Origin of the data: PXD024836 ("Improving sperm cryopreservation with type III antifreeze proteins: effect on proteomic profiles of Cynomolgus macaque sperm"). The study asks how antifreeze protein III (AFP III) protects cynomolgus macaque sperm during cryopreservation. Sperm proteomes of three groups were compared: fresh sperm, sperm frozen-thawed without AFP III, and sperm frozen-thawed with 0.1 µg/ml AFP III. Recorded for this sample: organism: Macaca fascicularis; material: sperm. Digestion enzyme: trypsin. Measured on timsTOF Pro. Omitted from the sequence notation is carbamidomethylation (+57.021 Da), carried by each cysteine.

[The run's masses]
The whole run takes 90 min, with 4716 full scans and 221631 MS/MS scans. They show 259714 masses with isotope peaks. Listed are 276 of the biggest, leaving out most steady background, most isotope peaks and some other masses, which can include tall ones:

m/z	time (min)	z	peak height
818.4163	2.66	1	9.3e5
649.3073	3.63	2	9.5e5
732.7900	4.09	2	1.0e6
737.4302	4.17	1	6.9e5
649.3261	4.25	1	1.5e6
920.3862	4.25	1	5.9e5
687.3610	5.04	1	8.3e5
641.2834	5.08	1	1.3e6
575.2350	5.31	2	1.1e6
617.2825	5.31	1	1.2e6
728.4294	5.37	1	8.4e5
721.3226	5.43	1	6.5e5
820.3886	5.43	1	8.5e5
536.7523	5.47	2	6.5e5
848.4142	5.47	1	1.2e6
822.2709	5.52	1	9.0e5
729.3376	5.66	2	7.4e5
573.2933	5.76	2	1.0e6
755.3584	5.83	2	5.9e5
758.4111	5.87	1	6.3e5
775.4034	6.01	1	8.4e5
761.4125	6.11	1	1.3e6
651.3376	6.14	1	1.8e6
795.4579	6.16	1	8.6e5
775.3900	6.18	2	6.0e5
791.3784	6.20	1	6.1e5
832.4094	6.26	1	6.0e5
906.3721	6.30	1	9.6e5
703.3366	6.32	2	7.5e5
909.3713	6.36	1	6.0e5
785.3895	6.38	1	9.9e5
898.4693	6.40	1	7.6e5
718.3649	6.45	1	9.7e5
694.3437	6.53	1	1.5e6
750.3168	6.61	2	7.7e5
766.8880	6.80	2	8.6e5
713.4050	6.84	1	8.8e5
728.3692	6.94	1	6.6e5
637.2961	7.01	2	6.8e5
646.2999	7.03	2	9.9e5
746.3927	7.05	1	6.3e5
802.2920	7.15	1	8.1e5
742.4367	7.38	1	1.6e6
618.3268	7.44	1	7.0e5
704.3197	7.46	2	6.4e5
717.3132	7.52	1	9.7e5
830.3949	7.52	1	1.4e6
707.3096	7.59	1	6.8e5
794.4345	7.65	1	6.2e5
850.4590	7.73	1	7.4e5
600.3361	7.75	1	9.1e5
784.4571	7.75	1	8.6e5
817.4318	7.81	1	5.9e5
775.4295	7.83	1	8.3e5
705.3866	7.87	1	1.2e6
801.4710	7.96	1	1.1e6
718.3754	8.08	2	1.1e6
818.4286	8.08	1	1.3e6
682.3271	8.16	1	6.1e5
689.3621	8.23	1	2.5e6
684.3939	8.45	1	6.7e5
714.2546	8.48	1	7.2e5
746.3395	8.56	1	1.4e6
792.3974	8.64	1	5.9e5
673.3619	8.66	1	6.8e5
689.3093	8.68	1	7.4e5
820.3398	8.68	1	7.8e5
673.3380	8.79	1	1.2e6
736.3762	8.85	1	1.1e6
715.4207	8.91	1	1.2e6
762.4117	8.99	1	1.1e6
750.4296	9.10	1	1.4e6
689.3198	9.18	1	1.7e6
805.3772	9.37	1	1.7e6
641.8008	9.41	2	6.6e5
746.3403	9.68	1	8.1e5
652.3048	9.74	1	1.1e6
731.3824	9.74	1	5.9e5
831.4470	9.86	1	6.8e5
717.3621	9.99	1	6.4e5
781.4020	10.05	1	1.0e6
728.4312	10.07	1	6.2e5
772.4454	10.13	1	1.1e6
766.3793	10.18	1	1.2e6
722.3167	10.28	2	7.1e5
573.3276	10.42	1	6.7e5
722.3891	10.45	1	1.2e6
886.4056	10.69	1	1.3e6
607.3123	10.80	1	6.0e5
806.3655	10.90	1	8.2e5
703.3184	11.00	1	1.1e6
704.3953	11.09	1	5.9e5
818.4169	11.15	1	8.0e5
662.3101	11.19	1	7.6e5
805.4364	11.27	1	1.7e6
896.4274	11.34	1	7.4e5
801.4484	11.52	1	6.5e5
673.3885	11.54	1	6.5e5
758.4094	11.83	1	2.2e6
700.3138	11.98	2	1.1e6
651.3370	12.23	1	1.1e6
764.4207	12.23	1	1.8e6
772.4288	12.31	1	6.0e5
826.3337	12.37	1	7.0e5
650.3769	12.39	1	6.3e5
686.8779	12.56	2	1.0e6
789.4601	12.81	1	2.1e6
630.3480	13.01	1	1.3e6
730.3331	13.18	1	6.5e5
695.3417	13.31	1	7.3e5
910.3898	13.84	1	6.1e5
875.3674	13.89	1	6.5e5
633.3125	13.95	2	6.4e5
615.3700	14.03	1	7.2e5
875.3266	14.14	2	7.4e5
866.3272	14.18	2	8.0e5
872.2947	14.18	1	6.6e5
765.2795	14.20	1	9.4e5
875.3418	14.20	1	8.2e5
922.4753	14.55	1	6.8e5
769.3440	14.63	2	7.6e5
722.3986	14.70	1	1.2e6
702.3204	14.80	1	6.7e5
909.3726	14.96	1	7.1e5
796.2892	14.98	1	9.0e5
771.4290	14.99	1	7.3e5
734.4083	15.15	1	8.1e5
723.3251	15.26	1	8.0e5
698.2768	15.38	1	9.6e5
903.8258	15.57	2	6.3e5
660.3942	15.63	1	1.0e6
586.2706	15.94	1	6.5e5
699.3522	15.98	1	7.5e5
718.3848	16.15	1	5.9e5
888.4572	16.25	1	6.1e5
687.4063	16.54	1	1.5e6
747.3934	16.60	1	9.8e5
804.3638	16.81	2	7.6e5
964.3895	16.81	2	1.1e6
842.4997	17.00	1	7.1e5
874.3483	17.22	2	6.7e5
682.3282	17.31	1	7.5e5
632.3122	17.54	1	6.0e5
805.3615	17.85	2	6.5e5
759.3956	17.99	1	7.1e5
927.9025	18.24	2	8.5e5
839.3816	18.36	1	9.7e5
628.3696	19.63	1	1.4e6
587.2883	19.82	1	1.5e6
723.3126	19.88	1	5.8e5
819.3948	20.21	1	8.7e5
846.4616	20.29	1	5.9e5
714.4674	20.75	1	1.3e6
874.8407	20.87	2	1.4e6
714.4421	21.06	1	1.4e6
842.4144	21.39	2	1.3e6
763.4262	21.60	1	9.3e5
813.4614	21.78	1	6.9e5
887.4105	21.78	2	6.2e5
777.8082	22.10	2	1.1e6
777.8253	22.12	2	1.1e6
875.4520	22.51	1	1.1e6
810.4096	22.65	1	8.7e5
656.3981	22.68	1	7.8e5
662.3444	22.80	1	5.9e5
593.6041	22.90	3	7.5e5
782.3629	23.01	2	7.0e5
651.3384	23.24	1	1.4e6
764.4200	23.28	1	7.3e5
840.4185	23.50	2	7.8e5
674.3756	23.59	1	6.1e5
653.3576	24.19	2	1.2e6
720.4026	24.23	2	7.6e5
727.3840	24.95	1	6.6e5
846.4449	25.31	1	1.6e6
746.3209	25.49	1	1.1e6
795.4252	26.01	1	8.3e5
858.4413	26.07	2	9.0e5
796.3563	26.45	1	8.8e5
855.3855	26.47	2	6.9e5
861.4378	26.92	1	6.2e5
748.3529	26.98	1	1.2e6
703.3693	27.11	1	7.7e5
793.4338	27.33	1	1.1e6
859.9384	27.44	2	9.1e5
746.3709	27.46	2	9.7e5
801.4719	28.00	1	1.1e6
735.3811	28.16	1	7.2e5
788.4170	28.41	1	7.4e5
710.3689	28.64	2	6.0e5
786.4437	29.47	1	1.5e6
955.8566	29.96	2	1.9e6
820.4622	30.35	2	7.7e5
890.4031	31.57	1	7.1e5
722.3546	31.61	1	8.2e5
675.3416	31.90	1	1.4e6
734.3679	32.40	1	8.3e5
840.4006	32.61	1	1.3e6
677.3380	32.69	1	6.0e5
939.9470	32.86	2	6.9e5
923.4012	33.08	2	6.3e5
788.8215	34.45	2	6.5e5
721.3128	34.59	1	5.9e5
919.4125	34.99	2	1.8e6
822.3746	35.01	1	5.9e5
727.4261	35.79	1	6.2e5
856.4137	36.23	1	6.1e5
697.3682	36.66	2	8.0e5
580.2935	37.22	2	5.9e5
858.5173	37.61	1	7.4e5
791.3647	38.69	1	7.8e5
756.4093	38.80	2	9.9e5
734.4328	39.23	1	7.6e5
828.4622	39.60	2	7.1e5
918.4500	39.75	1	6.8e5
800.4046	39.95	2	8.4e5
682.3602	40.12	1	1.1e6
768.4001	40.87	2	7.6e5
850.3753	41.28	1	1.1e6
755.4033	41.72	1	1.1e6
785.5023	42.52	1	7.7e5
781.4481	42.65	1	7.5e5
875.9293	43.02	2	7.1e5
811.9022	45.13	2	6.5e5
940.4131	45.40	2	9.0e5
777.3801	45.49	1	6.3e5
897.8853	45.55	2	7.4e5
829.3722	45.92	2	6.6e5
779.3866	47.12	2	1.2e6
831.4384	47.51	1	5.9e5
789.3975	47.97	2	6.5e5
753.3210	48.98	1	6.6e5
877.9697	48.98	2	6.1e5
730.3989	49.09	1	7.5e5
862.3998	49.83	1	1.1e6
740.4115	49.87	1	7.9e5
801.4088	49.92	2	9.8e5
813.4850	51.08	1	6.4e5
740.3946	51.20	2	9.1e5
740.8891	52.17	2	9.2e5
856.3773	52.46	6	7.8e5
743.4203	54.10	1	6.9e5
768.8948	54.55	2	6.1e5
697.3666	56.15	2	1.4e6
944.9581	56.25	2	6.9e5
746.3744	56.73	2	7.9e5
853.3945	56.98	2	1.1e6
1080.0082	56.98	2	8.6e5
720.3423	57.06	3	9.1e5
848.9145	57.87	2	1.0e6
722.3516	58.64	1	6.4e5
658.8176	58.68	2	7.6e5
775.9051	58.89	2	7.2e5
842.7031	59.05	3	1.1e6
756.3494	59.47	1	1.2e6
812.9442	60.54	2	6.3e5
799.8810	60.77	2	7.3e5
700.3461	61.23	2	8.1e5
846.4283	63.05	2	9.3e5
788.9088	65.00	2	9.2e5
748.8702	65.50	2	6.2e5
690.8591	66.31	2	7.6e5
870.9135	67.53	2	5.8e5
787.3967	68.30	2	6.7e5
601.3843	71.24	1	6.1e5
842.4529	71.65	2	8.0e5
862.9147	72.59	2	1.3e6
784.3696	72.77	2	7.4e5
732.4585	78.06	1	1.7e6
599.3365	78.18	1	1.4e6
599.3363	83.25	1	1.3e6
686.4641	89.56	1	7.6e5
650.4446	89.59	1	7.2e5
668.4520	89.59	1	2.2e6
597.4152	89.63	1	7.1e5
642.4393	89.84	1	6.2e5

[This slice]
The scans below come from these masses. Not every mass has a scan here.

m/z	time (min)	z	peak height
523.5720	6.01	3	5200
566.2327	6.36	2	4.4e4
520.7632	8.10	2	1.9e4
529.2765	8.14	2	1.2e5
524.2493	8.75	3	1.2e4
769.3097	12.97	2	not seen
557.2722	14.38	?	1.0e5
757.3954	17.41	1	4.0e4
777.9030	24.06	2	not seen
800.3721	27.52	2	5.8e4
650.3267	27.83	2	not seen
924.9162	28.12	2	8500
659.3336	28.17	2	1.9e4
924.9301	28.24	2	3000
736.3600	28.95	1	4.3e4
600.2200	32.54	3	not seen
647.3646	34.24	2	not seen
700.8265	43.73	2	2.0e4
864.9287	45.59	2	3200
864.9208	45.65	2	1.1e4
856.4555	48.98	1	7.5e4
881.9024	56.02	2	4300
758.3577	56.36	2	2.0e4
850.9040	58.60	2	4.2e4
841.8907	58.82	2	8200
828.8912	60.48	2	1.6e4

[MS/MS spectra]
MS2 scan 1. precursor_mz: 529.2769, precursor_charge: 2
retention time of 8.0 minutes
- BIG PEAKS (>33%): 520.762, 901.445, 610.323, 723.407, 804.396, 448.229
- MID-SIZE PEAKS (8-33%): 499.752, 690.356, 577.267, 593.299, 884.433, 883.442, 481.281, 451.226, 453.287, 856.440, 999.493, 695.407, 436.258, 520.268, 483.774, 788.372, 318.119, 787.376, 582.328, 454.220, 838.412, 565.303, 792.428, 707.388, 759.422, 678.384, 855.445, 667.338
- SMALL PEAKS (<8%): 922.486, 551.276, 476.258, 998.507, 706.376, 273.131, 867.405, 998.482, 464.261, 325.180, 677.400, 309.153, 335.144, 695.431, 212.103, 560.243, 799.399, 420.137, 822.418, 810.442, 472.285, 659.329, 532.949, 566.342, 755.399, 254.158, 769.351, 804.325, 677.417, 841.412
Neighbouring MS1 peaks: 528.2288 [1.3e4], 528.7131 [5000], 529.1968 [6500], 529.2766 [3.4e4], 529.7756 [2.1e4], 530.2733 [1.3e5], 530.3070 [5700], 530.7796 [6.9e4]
Fragment ions:
b2 254.16
y2-NH3 318.12
y2 335.14
y3 448.23
y7++ 451.23
a4 453.29
b4-NH3 464.26
b4 481.28
precursor-H2O++ 520.27
precursor-NH3++ 520.76
y4-NH3 560.24
y4 577.27
a5 582.33
b5-NH3 593.30
b5 610.32
y5 690.36
a6 695.41
b6-NH3 706.38
b6 723.41
y6-NH3 787.38
y6 804.40
a7 855.45
b7 883.44
y7-NH3 884.43
y7 901.45
Match: RPNIELCR (confidence 0.99)

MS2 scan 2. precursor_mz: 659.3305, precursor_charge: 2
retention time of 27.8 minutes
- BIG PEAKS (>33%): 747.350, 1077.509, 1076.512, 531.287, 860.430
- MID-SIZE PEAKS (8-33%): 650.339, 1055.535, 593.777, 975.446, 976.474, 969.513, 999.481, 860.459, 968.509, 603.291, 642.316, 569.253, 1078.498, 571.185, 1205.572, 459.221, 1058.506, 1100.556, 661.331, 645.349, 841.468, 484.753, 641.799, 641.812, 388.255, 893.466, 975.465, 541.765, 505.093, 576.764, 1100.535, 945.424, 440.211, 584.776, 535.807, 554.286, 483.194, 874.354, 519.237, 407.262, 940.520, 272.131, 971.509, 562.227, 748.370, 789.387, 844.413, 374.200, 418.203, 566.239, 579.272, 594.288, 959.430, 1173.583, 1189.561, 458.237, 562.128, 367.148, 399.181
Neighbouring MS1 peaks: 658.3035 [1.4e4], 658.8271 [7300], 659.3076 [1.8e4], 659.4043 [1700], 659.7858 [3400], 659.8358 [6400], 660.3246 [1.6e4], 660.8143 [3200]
Fragment ions:
y2-NH3 272.13
y3 418.20
b4-H2O 440.21
y4 531.29
b5-NH3 554.29
y10-H2O++ 593.78
y10-NH3++ 594.29
y5-H2O 642.32
precursor-H2O++ 650.34
y6 747.35
y7 860.43
y8 975.47
y9-H2O 1058.51
y9 1076.51
y9 isotope 1077.51
Match: LQTDISELENR (confidence 0.99)

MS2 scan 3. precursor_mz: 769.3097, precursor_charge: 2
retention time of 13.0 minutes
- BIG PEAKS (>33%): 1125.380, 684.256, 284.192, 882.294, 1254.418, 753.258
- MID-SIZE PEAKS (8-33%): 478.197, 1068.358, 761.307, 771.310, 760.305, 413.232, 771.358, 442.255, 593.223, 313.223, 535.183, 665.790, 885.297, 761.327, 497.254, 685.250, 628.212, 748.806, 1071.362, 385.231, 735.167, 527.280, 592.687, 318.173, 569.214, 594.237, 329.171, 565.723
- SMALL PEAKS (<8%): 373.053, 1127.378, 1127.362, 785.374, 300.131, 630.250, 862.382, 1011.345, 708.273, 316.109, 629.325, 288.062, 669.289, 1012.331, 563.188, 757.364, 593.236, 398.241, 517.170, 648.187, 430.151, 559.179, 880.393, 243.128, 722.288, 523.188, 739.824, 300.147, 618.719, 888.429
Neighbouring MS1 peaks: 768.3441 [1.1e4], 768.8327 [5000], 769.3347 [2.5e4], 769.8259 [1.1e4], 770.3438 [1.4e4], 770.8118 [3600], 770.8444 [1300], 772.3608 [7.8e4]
Fragment ions:
b3 284.19
int. GEE 316.11
y3 318.17
b4 413.23
y4 478.20
b6 527.28
y10++ 563.19
y5 593.24
y11-H2O++ 618.72
y12++ 684.26
y6 753.26
a8 757.36
precursor-H2O++ 760.31
b8 785.37
y7 882.29
y8 1011.35
y9 1068.36
y10 1125.38
y11 1254.42
Match: GLLEGGEECDCGNK (confidence 0.99)

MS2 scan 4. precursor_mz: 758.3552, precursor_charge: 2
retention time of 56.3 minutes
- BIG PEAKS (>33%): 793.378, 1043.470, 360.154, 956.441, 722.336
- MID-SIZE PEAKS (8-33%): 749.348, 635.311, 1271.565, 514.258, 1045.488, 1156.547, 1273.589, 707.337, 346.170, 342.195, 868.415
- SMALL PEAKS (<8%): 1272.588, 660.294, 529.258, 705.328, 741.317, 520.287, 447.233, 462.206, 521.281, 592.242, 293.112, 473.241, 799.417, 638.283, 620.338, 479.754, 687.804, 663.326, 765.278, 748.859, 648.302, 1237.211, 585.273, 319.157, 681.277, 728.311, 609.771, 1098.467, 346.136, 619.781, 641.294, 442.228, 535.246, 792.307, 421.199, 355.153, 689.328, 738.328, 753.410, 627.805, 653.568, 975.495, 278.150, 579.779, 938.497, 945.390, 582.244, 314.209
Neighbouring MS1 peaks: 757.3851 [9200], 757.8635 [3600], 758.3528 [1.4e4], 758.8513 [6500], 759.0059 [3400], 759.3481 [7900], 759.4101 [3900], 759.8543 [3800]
Fragment ions:
b3 360.15
b4 473.24
y4 520.29
y5 635.31
b6-H2O 705.33
y6 722.34
precursor-H2O++ 749.35
y7 793.38
y8 956.44
y9 1043.47
y10 1156.55
y11 1271.57
Match: MIDLSYASDTLMR (confidence 0.99)

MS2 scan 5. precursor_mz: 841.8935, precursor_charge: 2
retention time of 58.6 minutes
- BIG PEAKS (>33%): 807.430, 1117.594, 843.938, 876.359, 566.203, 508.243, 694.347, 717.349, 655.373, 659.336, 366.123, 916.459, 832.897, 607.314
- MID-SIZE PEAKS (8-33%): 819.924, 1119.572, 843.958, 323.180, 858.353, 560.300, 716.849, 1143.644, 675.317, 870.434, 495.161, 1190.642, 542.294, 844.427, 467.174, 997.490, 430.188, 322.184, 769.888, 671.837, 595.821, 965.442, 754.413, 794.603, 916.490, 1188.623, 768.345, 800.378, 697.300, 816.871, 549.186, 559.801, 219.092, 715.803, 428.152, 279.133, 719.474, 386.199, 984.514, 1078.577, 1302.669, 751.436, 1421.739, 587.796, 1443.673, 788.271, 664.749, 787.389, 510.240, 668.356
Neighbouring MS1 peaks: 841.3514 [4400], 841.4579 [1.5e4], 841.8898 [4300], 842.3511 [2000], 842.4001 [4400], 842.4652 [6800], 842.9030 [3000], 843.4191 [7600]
Fragment ions:
y2 322.18
b3 366.12
a4 467.17
b4 495.16
y4 508.24
b5 566.20
y5 607.31
y13++ 659.34
y6 694.35
y14++ 716.85
y14++ isotope 717.35
y7 807.43
precursor-H2O++ 832.90
b9-H2O 858.35
b9 876.36
y11 1117.59
y12 1188.62
Match: SYDEAGT[-18.0106]GLLSVADFR (confidence 0.50)

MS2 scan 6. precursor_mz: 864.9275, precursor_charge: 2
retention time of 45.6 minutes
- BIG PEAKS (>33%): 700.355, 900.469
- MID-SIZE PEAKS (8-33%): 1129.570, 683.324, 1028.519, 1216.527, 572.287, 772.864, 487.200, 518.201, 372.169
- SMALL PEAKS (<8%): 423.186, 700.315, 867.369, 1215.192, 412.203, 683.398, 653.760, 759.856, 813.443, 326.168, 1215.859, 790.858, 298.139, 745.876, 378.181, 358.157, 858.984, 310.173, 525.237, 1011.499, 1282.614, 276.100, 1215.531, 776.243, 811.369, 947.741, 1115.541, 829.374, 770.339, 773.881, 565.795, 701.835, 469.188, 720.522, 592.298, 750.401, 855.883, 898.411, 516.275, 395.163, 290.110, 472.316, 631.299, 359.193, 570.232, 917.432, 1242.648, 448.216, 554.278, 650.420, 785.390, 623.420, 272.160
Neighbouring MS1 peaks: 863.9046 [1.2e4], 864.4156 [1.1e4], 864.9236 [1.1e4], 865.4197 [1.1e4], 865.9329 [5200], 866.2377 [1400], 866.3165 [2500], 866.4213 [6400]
Fragment ions:
int. LED 358.16
b3 372.17
b4-H2O 469.19
b4 487.20
b6-H2O 683.32
y7 700.36
b7-H2O 811.37
y8 813.44
b7 829.37
b8-H2O 898.41
y9 900.47
b9-H2O 1011.50
y10 1028.52
y11 1129.57
y12 1242.65
b12 1282.61
Match: ELEDLTQSLPVGADNK (confidence 0.90)

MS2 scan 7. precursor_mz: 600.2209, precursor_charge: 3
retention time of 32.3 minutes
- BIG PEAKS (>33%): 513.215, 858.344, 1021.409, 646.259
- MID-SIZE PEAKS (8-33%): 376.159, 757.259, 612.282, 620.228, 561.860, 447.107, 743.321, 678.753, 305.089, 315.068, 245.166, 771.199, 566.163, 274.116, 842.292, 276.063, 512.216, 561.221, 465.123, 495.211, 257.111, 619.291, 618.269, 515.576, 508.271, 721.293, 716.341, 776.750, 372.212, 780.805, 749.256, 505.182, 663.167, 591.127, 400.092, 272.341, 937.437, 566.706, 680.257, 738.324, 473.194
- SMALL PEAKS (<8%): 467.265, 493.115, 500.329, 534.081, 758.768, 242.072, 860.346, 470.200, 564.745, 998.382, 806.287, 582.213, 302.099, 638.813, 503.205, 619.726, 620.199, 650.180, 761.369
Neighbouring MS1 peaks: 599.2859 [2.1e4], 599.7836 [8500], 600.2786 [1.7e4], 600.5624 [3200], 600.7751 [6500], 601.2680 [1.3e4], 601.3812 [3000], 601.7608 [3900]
Fragment ions:
y4++ 257.11
y3 376.16
y4 513.22
y9-H2O++ 582.21
y5 612.28
y6 743.32
y12++ 757.26
y7 858.34
y8 1021.41
Match: VWCDGCYDMVHYGH (confidence 0.99)

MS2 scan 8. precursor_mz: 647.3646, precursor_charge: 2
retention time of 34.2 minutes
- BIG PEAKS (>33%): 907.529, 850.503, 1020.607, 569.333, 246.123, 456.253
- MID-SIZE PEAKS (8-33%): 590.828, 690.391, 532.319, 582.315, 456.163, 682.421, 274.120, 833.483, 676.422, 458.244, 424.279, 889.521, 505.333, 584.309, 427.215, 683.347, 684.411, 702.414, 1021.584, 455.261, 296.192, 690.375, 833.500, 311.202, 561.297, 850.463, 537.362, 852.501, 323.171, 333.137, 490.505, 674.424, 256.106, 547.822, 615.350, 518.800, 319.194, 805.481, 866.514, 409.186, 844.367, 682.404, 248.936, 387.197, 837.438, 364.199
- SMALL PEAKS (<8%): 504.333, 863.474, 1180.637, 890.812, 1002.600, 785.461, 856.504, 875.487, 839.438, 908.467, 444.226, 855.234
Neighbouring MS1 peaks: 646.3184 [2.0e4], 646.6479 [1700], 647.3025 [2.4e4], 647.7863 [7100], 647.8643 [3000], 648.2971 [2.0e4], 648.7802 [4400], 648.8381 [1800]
Fragment ions:
a2 246.12
b2-H2O 256.11
b2 274.12
y3 319.19
b3 387.20
b4 444.23
y4 456.25
int. PALIH 532.32
y5 569.33
y11-NH3++ 582.32
y11++ 590.83
y6 682.42
y8-NH3 833.48
y8 850.50
y9-H2O 889.52
y9 907.53
y10-H2O 1002.60
y10 1020.61
y11 1180.64
Match: LCLGPALIHTAK (confidence 0.99)

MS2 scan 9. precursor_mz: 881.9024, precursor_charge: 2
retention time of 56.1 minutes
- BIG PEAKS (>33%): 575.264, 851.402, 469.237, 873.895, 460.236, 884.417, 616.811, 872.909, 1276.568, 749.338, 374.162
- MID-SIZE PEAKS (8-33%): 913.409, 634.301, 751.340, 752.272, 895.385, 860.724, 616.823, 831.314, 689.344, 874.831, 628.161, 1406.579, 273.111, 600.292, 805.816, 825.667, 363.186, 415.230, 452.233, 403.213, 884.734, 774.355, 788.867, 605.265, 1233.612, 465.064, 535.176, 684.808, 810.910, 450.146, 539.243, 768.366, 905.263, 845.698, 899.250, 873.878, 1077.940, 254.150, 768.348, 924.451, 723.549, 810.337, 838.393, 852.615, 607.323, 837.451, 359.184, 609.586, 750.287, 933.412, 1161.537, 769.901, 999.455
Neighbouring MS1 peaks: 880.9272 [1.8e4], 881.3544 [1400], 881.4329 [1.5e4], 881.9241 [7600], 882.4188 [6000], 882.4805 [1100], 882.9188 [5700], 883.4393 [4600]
Fragment ions:
y3 363.19
b4 374.16
y4 460.24
b5-H2O 469.24
int. IFDY 539.24
y5 575.26
b7 749.34
y13++ 774.36
y14++ 838.39
y7 851.40
precursor-H2O++ 872.91
b8-NH3 895.39
y10 1276.57
Match: SQGTIFDYYIDPDTK (confidence 0.99)

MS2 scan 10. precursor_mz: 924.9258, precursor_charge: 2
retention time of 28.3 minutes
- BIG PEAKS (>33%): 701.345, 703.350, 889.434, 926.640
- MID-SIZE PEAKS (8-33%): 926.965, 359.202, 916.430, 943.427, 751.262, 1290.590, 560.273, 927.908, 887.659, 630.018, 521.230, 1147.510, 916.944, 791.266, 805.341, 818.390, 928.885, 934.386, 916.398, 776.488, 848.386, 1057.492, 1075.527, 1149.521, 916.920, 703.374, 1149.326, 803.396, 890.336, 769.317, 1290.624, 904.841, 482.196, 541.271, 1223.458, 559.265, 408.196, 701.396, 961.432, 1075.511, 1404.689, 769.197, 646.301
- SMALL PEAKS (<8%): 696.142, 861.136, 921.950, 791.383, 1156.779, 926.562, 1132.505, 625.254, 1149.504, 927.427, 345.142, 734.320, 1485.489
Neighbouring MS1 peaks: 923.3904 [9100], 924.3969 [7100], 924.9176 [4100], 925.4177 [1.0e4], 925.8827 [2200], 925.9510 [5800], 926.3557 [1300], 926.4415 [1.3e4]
Fragment ions:
b4 345.14
y3 359.20
b6-H2O 541.27
b6 559.27
b7 646.30
y7 701.35
y9 889.43
precursor-NH3++ 916.43
b9-NH3 943.43
y10-H2O 1057.49
y10 1075.51
y12 1290.62
Match: GSEATLSQWSTPGSTPSR (confidence 0.75)

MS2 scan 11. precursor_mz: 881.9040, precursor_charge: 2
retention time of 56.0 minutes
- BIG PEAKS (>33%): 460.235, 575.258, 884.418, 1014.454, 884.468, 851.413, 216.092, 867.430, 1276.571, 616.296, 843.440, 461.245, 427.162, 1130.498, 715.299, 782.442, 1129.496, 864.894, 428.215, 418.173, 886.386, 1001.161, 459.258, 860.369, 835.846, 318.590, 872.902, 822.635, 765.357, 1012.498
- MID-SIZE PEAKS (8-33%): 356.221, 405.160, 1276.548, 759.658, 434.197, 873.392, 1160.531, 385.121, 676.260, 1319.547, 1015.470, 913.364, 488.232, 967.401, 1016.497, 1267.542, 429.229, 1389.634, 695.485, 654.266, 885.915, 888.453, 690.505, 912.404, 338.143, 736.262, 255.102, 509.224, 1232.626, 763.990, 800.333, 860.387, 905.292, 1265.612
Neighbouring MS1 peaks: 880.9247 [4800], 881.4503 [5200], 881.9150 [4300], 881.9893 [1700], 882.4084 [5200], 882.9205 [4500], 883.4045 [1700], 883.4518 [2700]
The same precursor as scan 9 and at about the same time. Shared peaks include scan 9's y4, y5, y7 and y10.
Fragment ions:
b2 216.09
b3-H2O 255.10
y4 460.24
y5 575.26
b6-H2O 616.30
y13-H2O++ 765.36
y7 851.41
precursor-H2O++ 872.90
precursor-NH3++ 873.39
b8 912.40
y8 1014.45
y9 1129.50
y9 isotope 1130.50
y10 1276.57
y11 1389.63
Match: SQGTIFDYYIDPDTK (confidence 0.90)

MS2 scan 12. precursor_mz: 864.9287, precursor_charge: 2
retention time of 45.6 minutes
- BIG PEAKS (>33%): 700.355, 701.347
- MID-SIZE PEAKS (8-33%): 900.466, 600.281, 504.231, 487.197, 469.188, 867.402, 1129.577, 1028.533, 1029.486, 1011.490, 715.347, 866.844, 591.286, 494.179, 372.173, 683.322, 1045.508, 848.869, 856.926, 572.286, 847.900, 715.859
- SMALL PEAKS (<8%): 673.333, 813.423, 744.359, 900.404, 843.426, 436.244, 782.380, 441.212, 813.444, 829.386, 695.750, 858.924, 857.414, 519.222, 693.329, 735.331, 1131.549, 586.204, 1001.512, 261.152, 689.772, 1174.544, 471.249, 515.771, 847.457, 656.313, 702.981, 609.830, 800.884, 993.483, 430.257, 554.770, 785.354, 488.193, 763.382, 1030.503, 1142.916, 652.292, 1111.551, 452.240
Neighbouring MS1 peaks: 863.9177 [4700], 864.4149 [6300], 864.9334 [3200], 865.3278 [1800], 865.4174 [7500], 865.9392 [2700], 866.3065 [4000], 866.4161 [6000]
The same precursor as scan 6 and at about the same time. Recurring here: that scan's b3, b4, b7, y7, y8, y9, y10 and y11.
Fragment ions:
y2 261.15
b3 372.17
b4-H2O 469.19
b4 487.20
y5 504.23
a5 572.29
b5 600.28
b6-H2O 683.32
y7 700.36
y8 813.44
b7 829.39
y9 900.47
a9 1001.51
b9-H2O 1011.49
y10 1028.53
b9 1029.49
y11-H2O 1111.55
y11 1129.58
Match: ELEDLTQSLPVGADNK (confidence 0.99)

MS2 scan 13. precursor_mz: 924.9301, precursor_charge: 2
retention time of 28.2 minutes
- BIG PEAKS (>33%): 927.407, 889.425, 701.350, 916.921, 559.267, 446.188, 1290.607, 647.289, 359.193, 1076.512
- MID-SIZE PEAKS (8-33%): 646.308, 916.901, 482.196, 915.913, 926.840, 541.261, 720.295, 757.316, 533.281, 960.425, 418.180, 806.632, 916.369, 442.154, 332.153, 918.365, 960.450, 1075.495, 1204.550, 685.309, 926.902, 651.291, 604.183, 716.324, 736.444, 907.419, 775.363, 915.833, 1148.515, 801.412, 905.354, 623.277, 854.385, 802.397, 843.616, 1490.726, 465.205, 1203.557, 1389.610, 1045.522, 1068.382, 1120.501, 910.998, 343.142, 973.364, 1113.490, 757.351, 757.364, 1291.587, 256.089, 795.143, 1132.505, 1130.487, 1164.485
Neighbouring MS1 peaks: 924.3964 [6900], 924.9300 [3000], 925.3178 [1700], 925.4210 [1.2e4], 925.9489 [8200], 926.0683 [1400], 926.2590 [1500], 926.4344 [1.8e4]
Fragment ions:
b3-H2O 256.09
b5 446.19
b6-H2O 541.26
b6 559.27
b7 646.31
y7 701.35
b8-NH3 757.35
y8 802.40
y9 889.43
precursor-H2O++ 915.91
b9 960.45
y10 1075.50
b11-H2O 1130.49
b11 1148.52
y11 1203.56
y11 isotope 1204.55
y12 1290.61
b14 1389.61
Match: GSEATLSQWSTPGSTPSR (confidence 0.90)

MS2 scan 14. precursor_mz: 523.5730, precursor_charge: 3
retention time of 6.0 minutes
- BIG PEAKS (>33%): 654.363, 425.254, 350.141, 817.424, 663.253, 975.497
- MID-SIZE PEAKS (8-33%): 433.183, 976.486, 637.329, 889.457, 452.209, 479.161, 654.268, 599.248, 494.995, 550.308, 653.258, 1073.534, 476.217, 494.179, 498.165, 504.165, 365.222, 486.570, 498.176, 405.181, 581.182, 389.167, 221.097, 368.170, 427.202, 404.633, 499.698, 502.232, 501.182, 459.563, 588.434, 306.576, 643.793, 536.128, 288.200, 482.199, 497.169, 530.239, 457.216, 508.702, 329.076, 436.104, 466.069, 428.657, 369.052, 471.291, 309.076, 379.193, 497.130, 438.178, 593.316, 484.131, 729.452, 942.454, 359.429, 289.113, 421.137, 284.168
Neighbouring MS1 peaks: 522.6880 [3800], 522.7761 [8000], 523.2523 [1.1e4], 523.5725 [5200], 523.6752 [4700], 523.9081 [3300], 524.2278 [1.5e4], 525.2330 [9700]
Fragment ions:
y2 288.20
b3 350.14
y3 425.25
b4-H2O 479.16
b4 497.17
b9-H2O++ 499.70
b9++ 508.70
y5-NH3 637.33
y5 654.36
b6-H2O 663.25
y6 817.42
y8 975.50
Match: EHT[-18.0106]M[+15.9949]PSAYTQHLR (confidence 0.55) or E[-18.0106]HTM[+15.9949]PSAYTQHLR (confidence 0.30)
Positional isomers that this scan does not fully resolve.

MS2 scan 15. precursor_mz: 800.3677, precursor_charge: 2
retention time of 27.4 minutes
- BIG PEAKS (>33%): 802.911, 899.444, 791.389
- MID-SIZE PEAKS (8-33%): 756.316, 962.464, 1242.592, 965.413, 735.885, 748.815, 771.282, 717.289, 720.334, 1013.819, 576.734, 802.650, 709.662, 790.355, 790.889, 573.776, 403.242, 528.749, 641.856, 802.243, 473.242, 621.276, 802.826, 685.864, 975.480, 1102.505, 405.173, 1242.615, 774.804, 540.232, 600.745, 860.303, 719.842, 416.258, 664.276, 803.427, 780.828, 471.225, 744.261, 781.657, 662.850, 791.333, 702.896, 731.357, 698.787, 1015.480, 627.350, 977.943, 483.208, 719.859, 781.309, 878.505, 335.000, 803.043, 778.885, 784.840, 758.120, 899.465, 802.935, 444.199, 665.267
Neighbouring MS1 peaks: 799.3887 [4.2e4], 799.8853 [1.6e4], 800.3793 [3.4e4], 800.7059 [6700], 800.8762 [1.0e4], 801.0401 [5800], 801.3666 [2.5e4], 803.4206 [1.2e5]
Fragment ions:
y6 731.36
y8 899.47
y11 1242.59
Match: YGHLDDPAGQEIER (confidence 0.50)

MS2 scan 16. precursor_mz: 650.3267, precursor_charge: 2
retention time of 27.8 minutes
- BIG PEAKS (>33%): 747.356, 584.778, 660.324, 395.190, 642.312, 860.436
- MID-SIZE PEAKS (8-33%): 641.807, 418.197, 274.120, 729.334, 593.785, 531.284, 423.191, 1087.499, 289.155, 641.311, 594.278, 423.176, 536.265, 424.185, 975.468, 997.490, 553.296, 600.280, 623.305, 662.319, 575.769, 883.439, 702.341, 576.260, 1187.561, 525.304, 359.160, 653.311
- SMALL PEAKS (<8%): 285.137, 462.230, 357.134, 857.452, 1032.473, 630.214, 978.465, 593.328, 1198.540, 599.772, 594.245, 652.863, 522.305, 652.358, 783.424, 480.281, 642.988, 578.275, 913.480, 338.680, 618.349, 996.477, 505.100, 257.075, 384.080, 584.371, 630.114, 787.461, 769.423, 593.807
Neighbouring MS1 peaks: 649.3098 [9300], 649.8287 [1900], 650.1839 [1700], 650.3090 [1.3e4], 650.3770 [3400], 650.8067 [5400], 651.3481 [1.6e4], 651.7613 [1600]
Compared with scan 2, the neutral mass is about 18.01 Da lighter. Recurring here: that scan's y3, y4, y6, y7 and y8.
Fragment ions:
y2 289.16
y3 418.20
b4-NH3 423.19
y4 531.28
b5-NH3 536.27
b5 553.30
y10-H2O++ 584.78
y10++ 593.79
b6-NH3 623.31
precursor-H2O++ 641.31
precursor-NH3++ 641.81
y5-H2O 642.31
y5 660.32
y6-H2O 729.33
y6 747.36
y7 860.44
y8 975.47
Match: LQT[-18.0106]DISELENR (confidence 0.80)

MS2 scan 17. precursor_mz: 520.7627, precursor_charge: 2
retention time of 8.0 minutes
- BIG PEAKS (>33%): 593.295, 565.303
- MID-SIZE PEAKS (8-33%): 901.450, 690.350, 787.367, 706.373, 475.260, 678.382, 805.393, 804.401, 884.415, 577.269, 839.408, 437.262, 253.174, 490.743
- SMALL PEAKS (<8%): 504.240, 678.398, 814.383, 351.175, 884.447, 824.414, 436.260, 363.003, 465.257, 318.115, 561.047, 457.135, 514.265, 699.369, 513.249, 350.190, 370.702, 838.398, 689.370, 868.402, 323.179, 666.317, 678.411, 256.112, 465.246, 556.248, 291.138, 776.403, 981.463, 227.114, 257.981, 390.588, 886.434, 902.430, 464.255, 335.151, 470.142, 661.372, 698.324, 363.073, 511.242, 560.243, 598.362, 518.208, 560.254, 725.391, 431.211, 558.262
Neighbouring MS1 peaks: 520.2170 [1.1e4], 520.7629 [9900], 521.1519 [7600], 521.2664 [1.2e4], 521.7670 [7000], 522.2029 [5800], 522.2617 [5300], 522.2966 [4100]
Fragment ions: no ion series assigned
Match: unidentified

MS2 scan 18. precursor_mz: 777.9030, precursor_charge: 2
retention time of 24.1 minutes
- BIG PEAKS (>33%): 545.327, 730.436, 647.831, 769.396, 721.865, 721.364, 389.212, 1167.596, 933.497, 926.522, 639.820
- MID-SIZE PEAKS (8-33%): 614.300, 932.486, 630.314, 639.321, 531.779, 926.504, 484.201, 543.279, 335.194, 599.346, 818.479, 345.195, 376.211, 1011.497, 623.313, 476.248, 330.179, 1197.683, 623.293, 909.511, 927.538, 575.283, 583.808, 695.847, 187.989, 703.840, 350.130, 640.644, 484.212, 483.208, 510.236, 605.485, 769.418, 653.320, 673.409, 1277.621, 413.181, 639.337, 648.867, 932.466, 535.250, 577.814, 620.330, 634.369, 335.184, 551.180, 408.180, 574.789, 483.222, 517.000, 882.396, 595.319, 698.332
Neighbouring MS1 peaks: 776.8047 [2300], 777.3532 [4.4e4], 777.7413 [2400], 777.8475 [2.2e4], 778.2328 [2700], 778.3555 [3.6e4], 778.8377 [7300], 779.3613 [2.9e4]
Fragment ions:
y3 335.19
int. SFD 350.13
b3 389.21
b4 476.25
y10-NH3++ 531.78
y5 545.33
y11-H2O++ 574.79
y11-NH3++ 575.28
y11++ 583.81
a5 595.32
b5 623.31
y12-NH3++ 639.32
y12-NH3++ isotope 639.82
y12++ 647.83
y6 673.41
b13-H2O++ 695.85
y13++ 721.36
y13++ isotope 721.87
y7 730.44
precursor-NH3++ 769.40
b8 882.40
y9 932.49
y12-NH3 1277.62
Match: IFQSFDSGKPLTSK (confidence 0.99)

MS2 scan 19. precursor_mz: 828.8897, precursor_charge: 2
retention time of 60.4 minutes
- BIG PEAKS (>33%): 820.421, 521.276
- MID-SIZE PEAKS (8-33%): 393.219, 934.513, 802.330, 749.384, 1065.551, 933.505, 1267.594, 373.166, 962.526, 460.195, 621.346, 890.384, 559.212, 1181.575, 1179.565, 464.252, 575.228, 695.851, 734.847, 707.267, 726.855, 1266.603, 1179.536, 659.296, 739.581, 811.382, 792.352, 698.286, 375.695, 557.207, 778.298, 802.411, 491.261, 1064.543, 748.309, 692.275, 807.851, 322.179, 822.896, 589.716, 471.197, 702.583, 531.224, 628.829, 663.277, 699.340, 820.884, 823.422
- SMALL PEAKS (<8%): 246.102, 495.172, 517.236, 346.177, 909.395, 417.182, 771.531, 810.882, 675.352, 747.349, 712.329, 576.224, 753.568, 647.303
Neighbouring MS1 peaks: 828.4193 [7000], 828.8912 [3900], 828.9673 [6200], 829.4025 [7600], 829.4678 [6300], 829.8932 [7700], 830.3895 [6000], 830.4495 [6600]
Fragment ions:
y2 322.18
b4-H2O 373.17
y3 393.22
b5-H2O 460.20
y4 464.25
y5 521.28
b6-H2O 575.23
y14++ 734.85
y7 749.38
y8-H2O 802.41
y8 820.42
b9-H2O 890.38
y9 933.51
y10 1064.54
y11 1179.57
y12 1266.60
Match: STTTSDMIAEVGAAFR (confidence 0.99)

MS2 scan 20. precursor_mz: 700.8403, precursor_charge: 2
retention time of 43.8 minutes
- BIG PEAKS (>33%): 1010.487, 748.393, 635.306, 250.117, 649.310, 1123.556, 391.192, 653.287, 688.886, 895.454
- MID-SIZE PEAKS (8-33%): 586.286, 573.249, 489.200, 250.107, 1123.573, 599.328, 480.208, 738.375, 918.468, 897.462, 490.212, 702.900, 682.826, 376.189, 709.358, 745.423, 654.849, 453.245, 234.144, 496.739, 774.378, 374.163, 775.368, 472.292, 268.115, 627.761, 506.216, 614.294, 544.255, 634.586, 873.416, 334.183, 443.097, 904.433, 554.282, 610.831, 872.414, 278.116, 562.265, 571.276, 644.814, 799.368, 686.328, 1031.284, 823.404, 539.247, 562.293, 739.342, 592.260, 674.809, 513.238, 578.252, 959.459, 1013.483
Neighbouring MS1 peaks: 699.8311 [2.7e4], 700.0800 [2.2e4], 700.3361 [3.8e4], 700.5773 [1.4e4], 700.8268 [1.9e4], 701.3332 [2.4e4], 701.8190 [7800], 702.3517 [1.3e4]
Fragment ions:
y2 234.14
a2 250.12
b2 278.12
b3-NH3 374.16
b3 391.19
b4-NH3 489.20
y8-H2O++ 496.74
b4 506.22
int. DFIH 513.24
int. YLDF 539.25
y9++ 562.29
y5 635.31
b5 653.29
y6 748.39
y7 895.45
y8 1010.49
y9 1123.57
Match: NYLDFIHTYSK (confidence 0.99)

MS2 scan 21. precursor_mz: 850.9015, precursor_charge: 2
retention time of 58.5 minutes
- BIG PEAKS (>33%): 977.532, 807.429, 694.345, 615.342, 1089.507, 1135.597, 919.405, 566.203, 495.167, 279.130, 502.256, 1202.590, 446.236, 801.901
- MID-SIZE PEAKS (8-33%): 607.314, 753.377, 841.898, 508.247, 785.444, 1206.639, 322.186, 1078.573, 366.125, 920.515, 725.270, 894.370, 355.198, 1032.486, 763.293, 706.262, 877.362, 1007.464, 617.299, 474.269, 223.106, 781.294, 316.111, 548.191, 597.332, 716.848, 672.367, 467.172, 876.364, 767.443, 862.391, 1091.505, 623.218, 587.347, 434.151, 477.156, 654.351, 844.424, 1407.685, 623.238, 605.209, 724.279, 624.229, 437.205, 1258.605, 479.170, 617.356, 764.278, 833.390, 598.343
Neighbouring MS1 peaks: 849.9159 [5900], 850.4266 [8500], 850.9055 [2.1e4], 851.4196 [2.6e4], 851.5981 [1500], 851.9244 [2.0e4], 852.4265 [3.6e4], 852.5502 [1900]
Fragment ions:
a2 223.11
int. DEA 316.11
y2 322.19
b3 366.13
y3 437.21
a4 467.17
b4-H2O 477.16
int. YDEA 479.17
b4 495.17
y4 508.25
b5-H2O 548.19
b5 566.20
b6-H2O 605.21
y5 607.31
b6 623.22
y6 694.35
b7-H2O 706.26
y14-H2O++ 716.85
b7 724.28
b8-H2O 763.29
b8 781.29
y7 807.43
precursor-H2O++ 841.90
b9-H2O 876.36
b9 894.37
y8 920.52
y9 977.53
b10 1007.46
y10 1078.57
y11 1135.60
y12 1206.64
Match: SYDEAGTGLLSVADFR (confidence 0.99)

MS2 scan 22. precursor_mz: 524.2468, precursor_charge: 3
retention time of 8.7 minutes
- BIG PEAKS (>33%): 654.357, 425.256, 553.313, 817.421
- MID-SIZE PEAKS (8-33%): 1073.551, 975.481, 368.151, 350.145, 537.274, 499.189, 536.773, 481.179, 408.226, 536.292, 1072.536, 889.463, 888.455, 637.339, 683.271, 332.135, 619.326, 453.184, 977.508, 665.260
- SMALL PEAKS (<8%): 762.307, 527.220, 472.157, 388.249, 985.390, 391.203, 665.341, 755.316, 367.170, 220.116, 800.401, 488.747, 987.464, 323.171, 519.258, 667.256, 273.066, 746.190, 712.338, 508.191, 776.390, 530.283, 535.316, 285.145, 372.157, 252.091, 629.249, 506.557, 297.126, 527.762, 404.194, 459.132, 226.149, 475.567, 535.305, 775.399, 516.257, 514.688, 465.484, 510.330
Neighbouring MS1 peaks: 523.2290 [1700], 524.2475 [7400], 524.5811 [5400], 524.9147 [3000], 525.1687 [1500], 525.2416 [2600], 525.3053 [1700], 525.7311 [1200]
Fragment ions:
b3-H2O 350.15
int. TQH 367.17
b3 368.15
y3-NH3 408.23
y3 425.26
b4-H2O 481.18
b4 499.19
y9-H2O++ 527.76
y4-H2O 535.31
y9++ 536.77
y9++ isotope 537.27
y4 553.31
y5 654.36
b6-H2O 665.26
b6 683.27
y12-H2O++ 712.34
y6 817.42
y7 888.46
y7 isotope 889.46
y8 975.48
y9 1072.54
Match: EHTMPSAYTQHLR (confidence 0.99)

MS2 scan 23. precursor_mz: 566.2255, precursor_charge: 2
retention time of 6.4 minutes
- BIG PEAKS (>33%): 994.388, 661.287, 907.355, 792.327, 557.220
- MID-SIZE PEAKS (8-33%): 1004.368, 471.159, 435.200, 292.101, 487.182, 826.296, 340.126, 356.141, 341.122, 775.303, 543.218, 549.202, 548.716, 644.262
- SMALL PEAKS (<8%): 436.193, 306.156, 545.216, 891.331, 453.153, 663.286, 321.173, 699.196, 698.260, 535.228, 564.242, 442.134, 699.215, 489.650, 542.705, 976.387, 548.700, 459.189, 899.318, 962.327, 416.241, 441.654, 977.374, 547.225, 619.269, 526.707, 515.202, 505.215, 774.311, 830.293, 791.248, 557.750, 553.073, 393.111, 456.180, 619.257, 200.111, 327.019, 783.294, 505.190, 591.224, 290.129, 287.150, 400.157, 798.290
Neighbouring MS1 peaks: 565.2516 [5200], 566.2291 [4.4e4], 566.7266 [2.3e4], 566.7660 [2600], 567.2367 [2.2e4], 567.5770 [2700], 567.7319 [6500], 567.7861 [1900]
Fragment ions:
y2 306.16
b3 340.13
int. PEE 356.14
y3 435.20
b4-H2O 453.15
b4 471.16
int. MPEE 487.18
y4-NH3 547.23
precursor-H2O++ 557.22
y4 564.24
y5-NH3 644.26
y5 661.29
y6-H2O 774.31
y6-NH3 775.30
y6 792.33
b7 826.30
y7 907.36
y8-H2O 976.39
y8-NH3 977.37
y8 994.39
Match: HSDMPEEMR (confidence 0.99)

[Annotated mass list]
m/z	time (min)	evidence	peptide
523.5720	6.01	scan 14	EHT[-18.0106]M[+15.9949]PSAYTQHLR (site uncertain)
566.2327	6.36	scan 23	HSDMPEEMR
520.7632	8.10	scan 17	unassigned
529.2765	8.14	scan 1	RPNIELCR
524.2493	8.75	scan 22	EHTMPSAYTQHLR
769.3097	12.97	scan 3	GLLEGGEECDCGNK
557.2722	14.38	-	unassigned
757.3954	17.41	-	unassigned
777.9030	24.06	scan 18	IFQSFDSGKPLTSK
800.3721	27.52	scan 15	YGHLDDPAGQEIER (uncertain)
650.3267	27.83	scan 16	LQT[-18.0106]DISELENR (uncertain)
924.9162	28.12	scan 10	GSEATLSQWSTPGSTPSR (uncertain)
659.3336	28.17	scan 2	LQTDISELENR
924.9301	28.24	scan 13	GSEATLSQWSTPGSTPSR
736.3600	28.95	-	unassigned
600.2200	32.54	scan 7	VWCDGCYDMVHYGH
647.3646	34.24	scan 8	LCLGPALIHTAK
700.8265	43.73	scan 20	NYLDFIHTYSK
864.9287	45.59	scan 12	ELEDLTQSLPVGADNK
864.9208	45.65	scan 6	ELEDLTQSLPVGADNK
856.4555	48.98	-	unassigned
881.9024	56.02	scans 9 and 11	SQGTIFDYYIDPDTK
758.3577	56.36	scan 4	MIDLSYASDTLMR
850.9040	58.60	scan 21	SYDEAGTGLLSVADFR
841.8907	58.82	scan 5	SYDEAGT[-18.0106]GLLSVADFR (only a guess)
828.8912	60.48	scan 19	STTTSDMIAEVGAAFR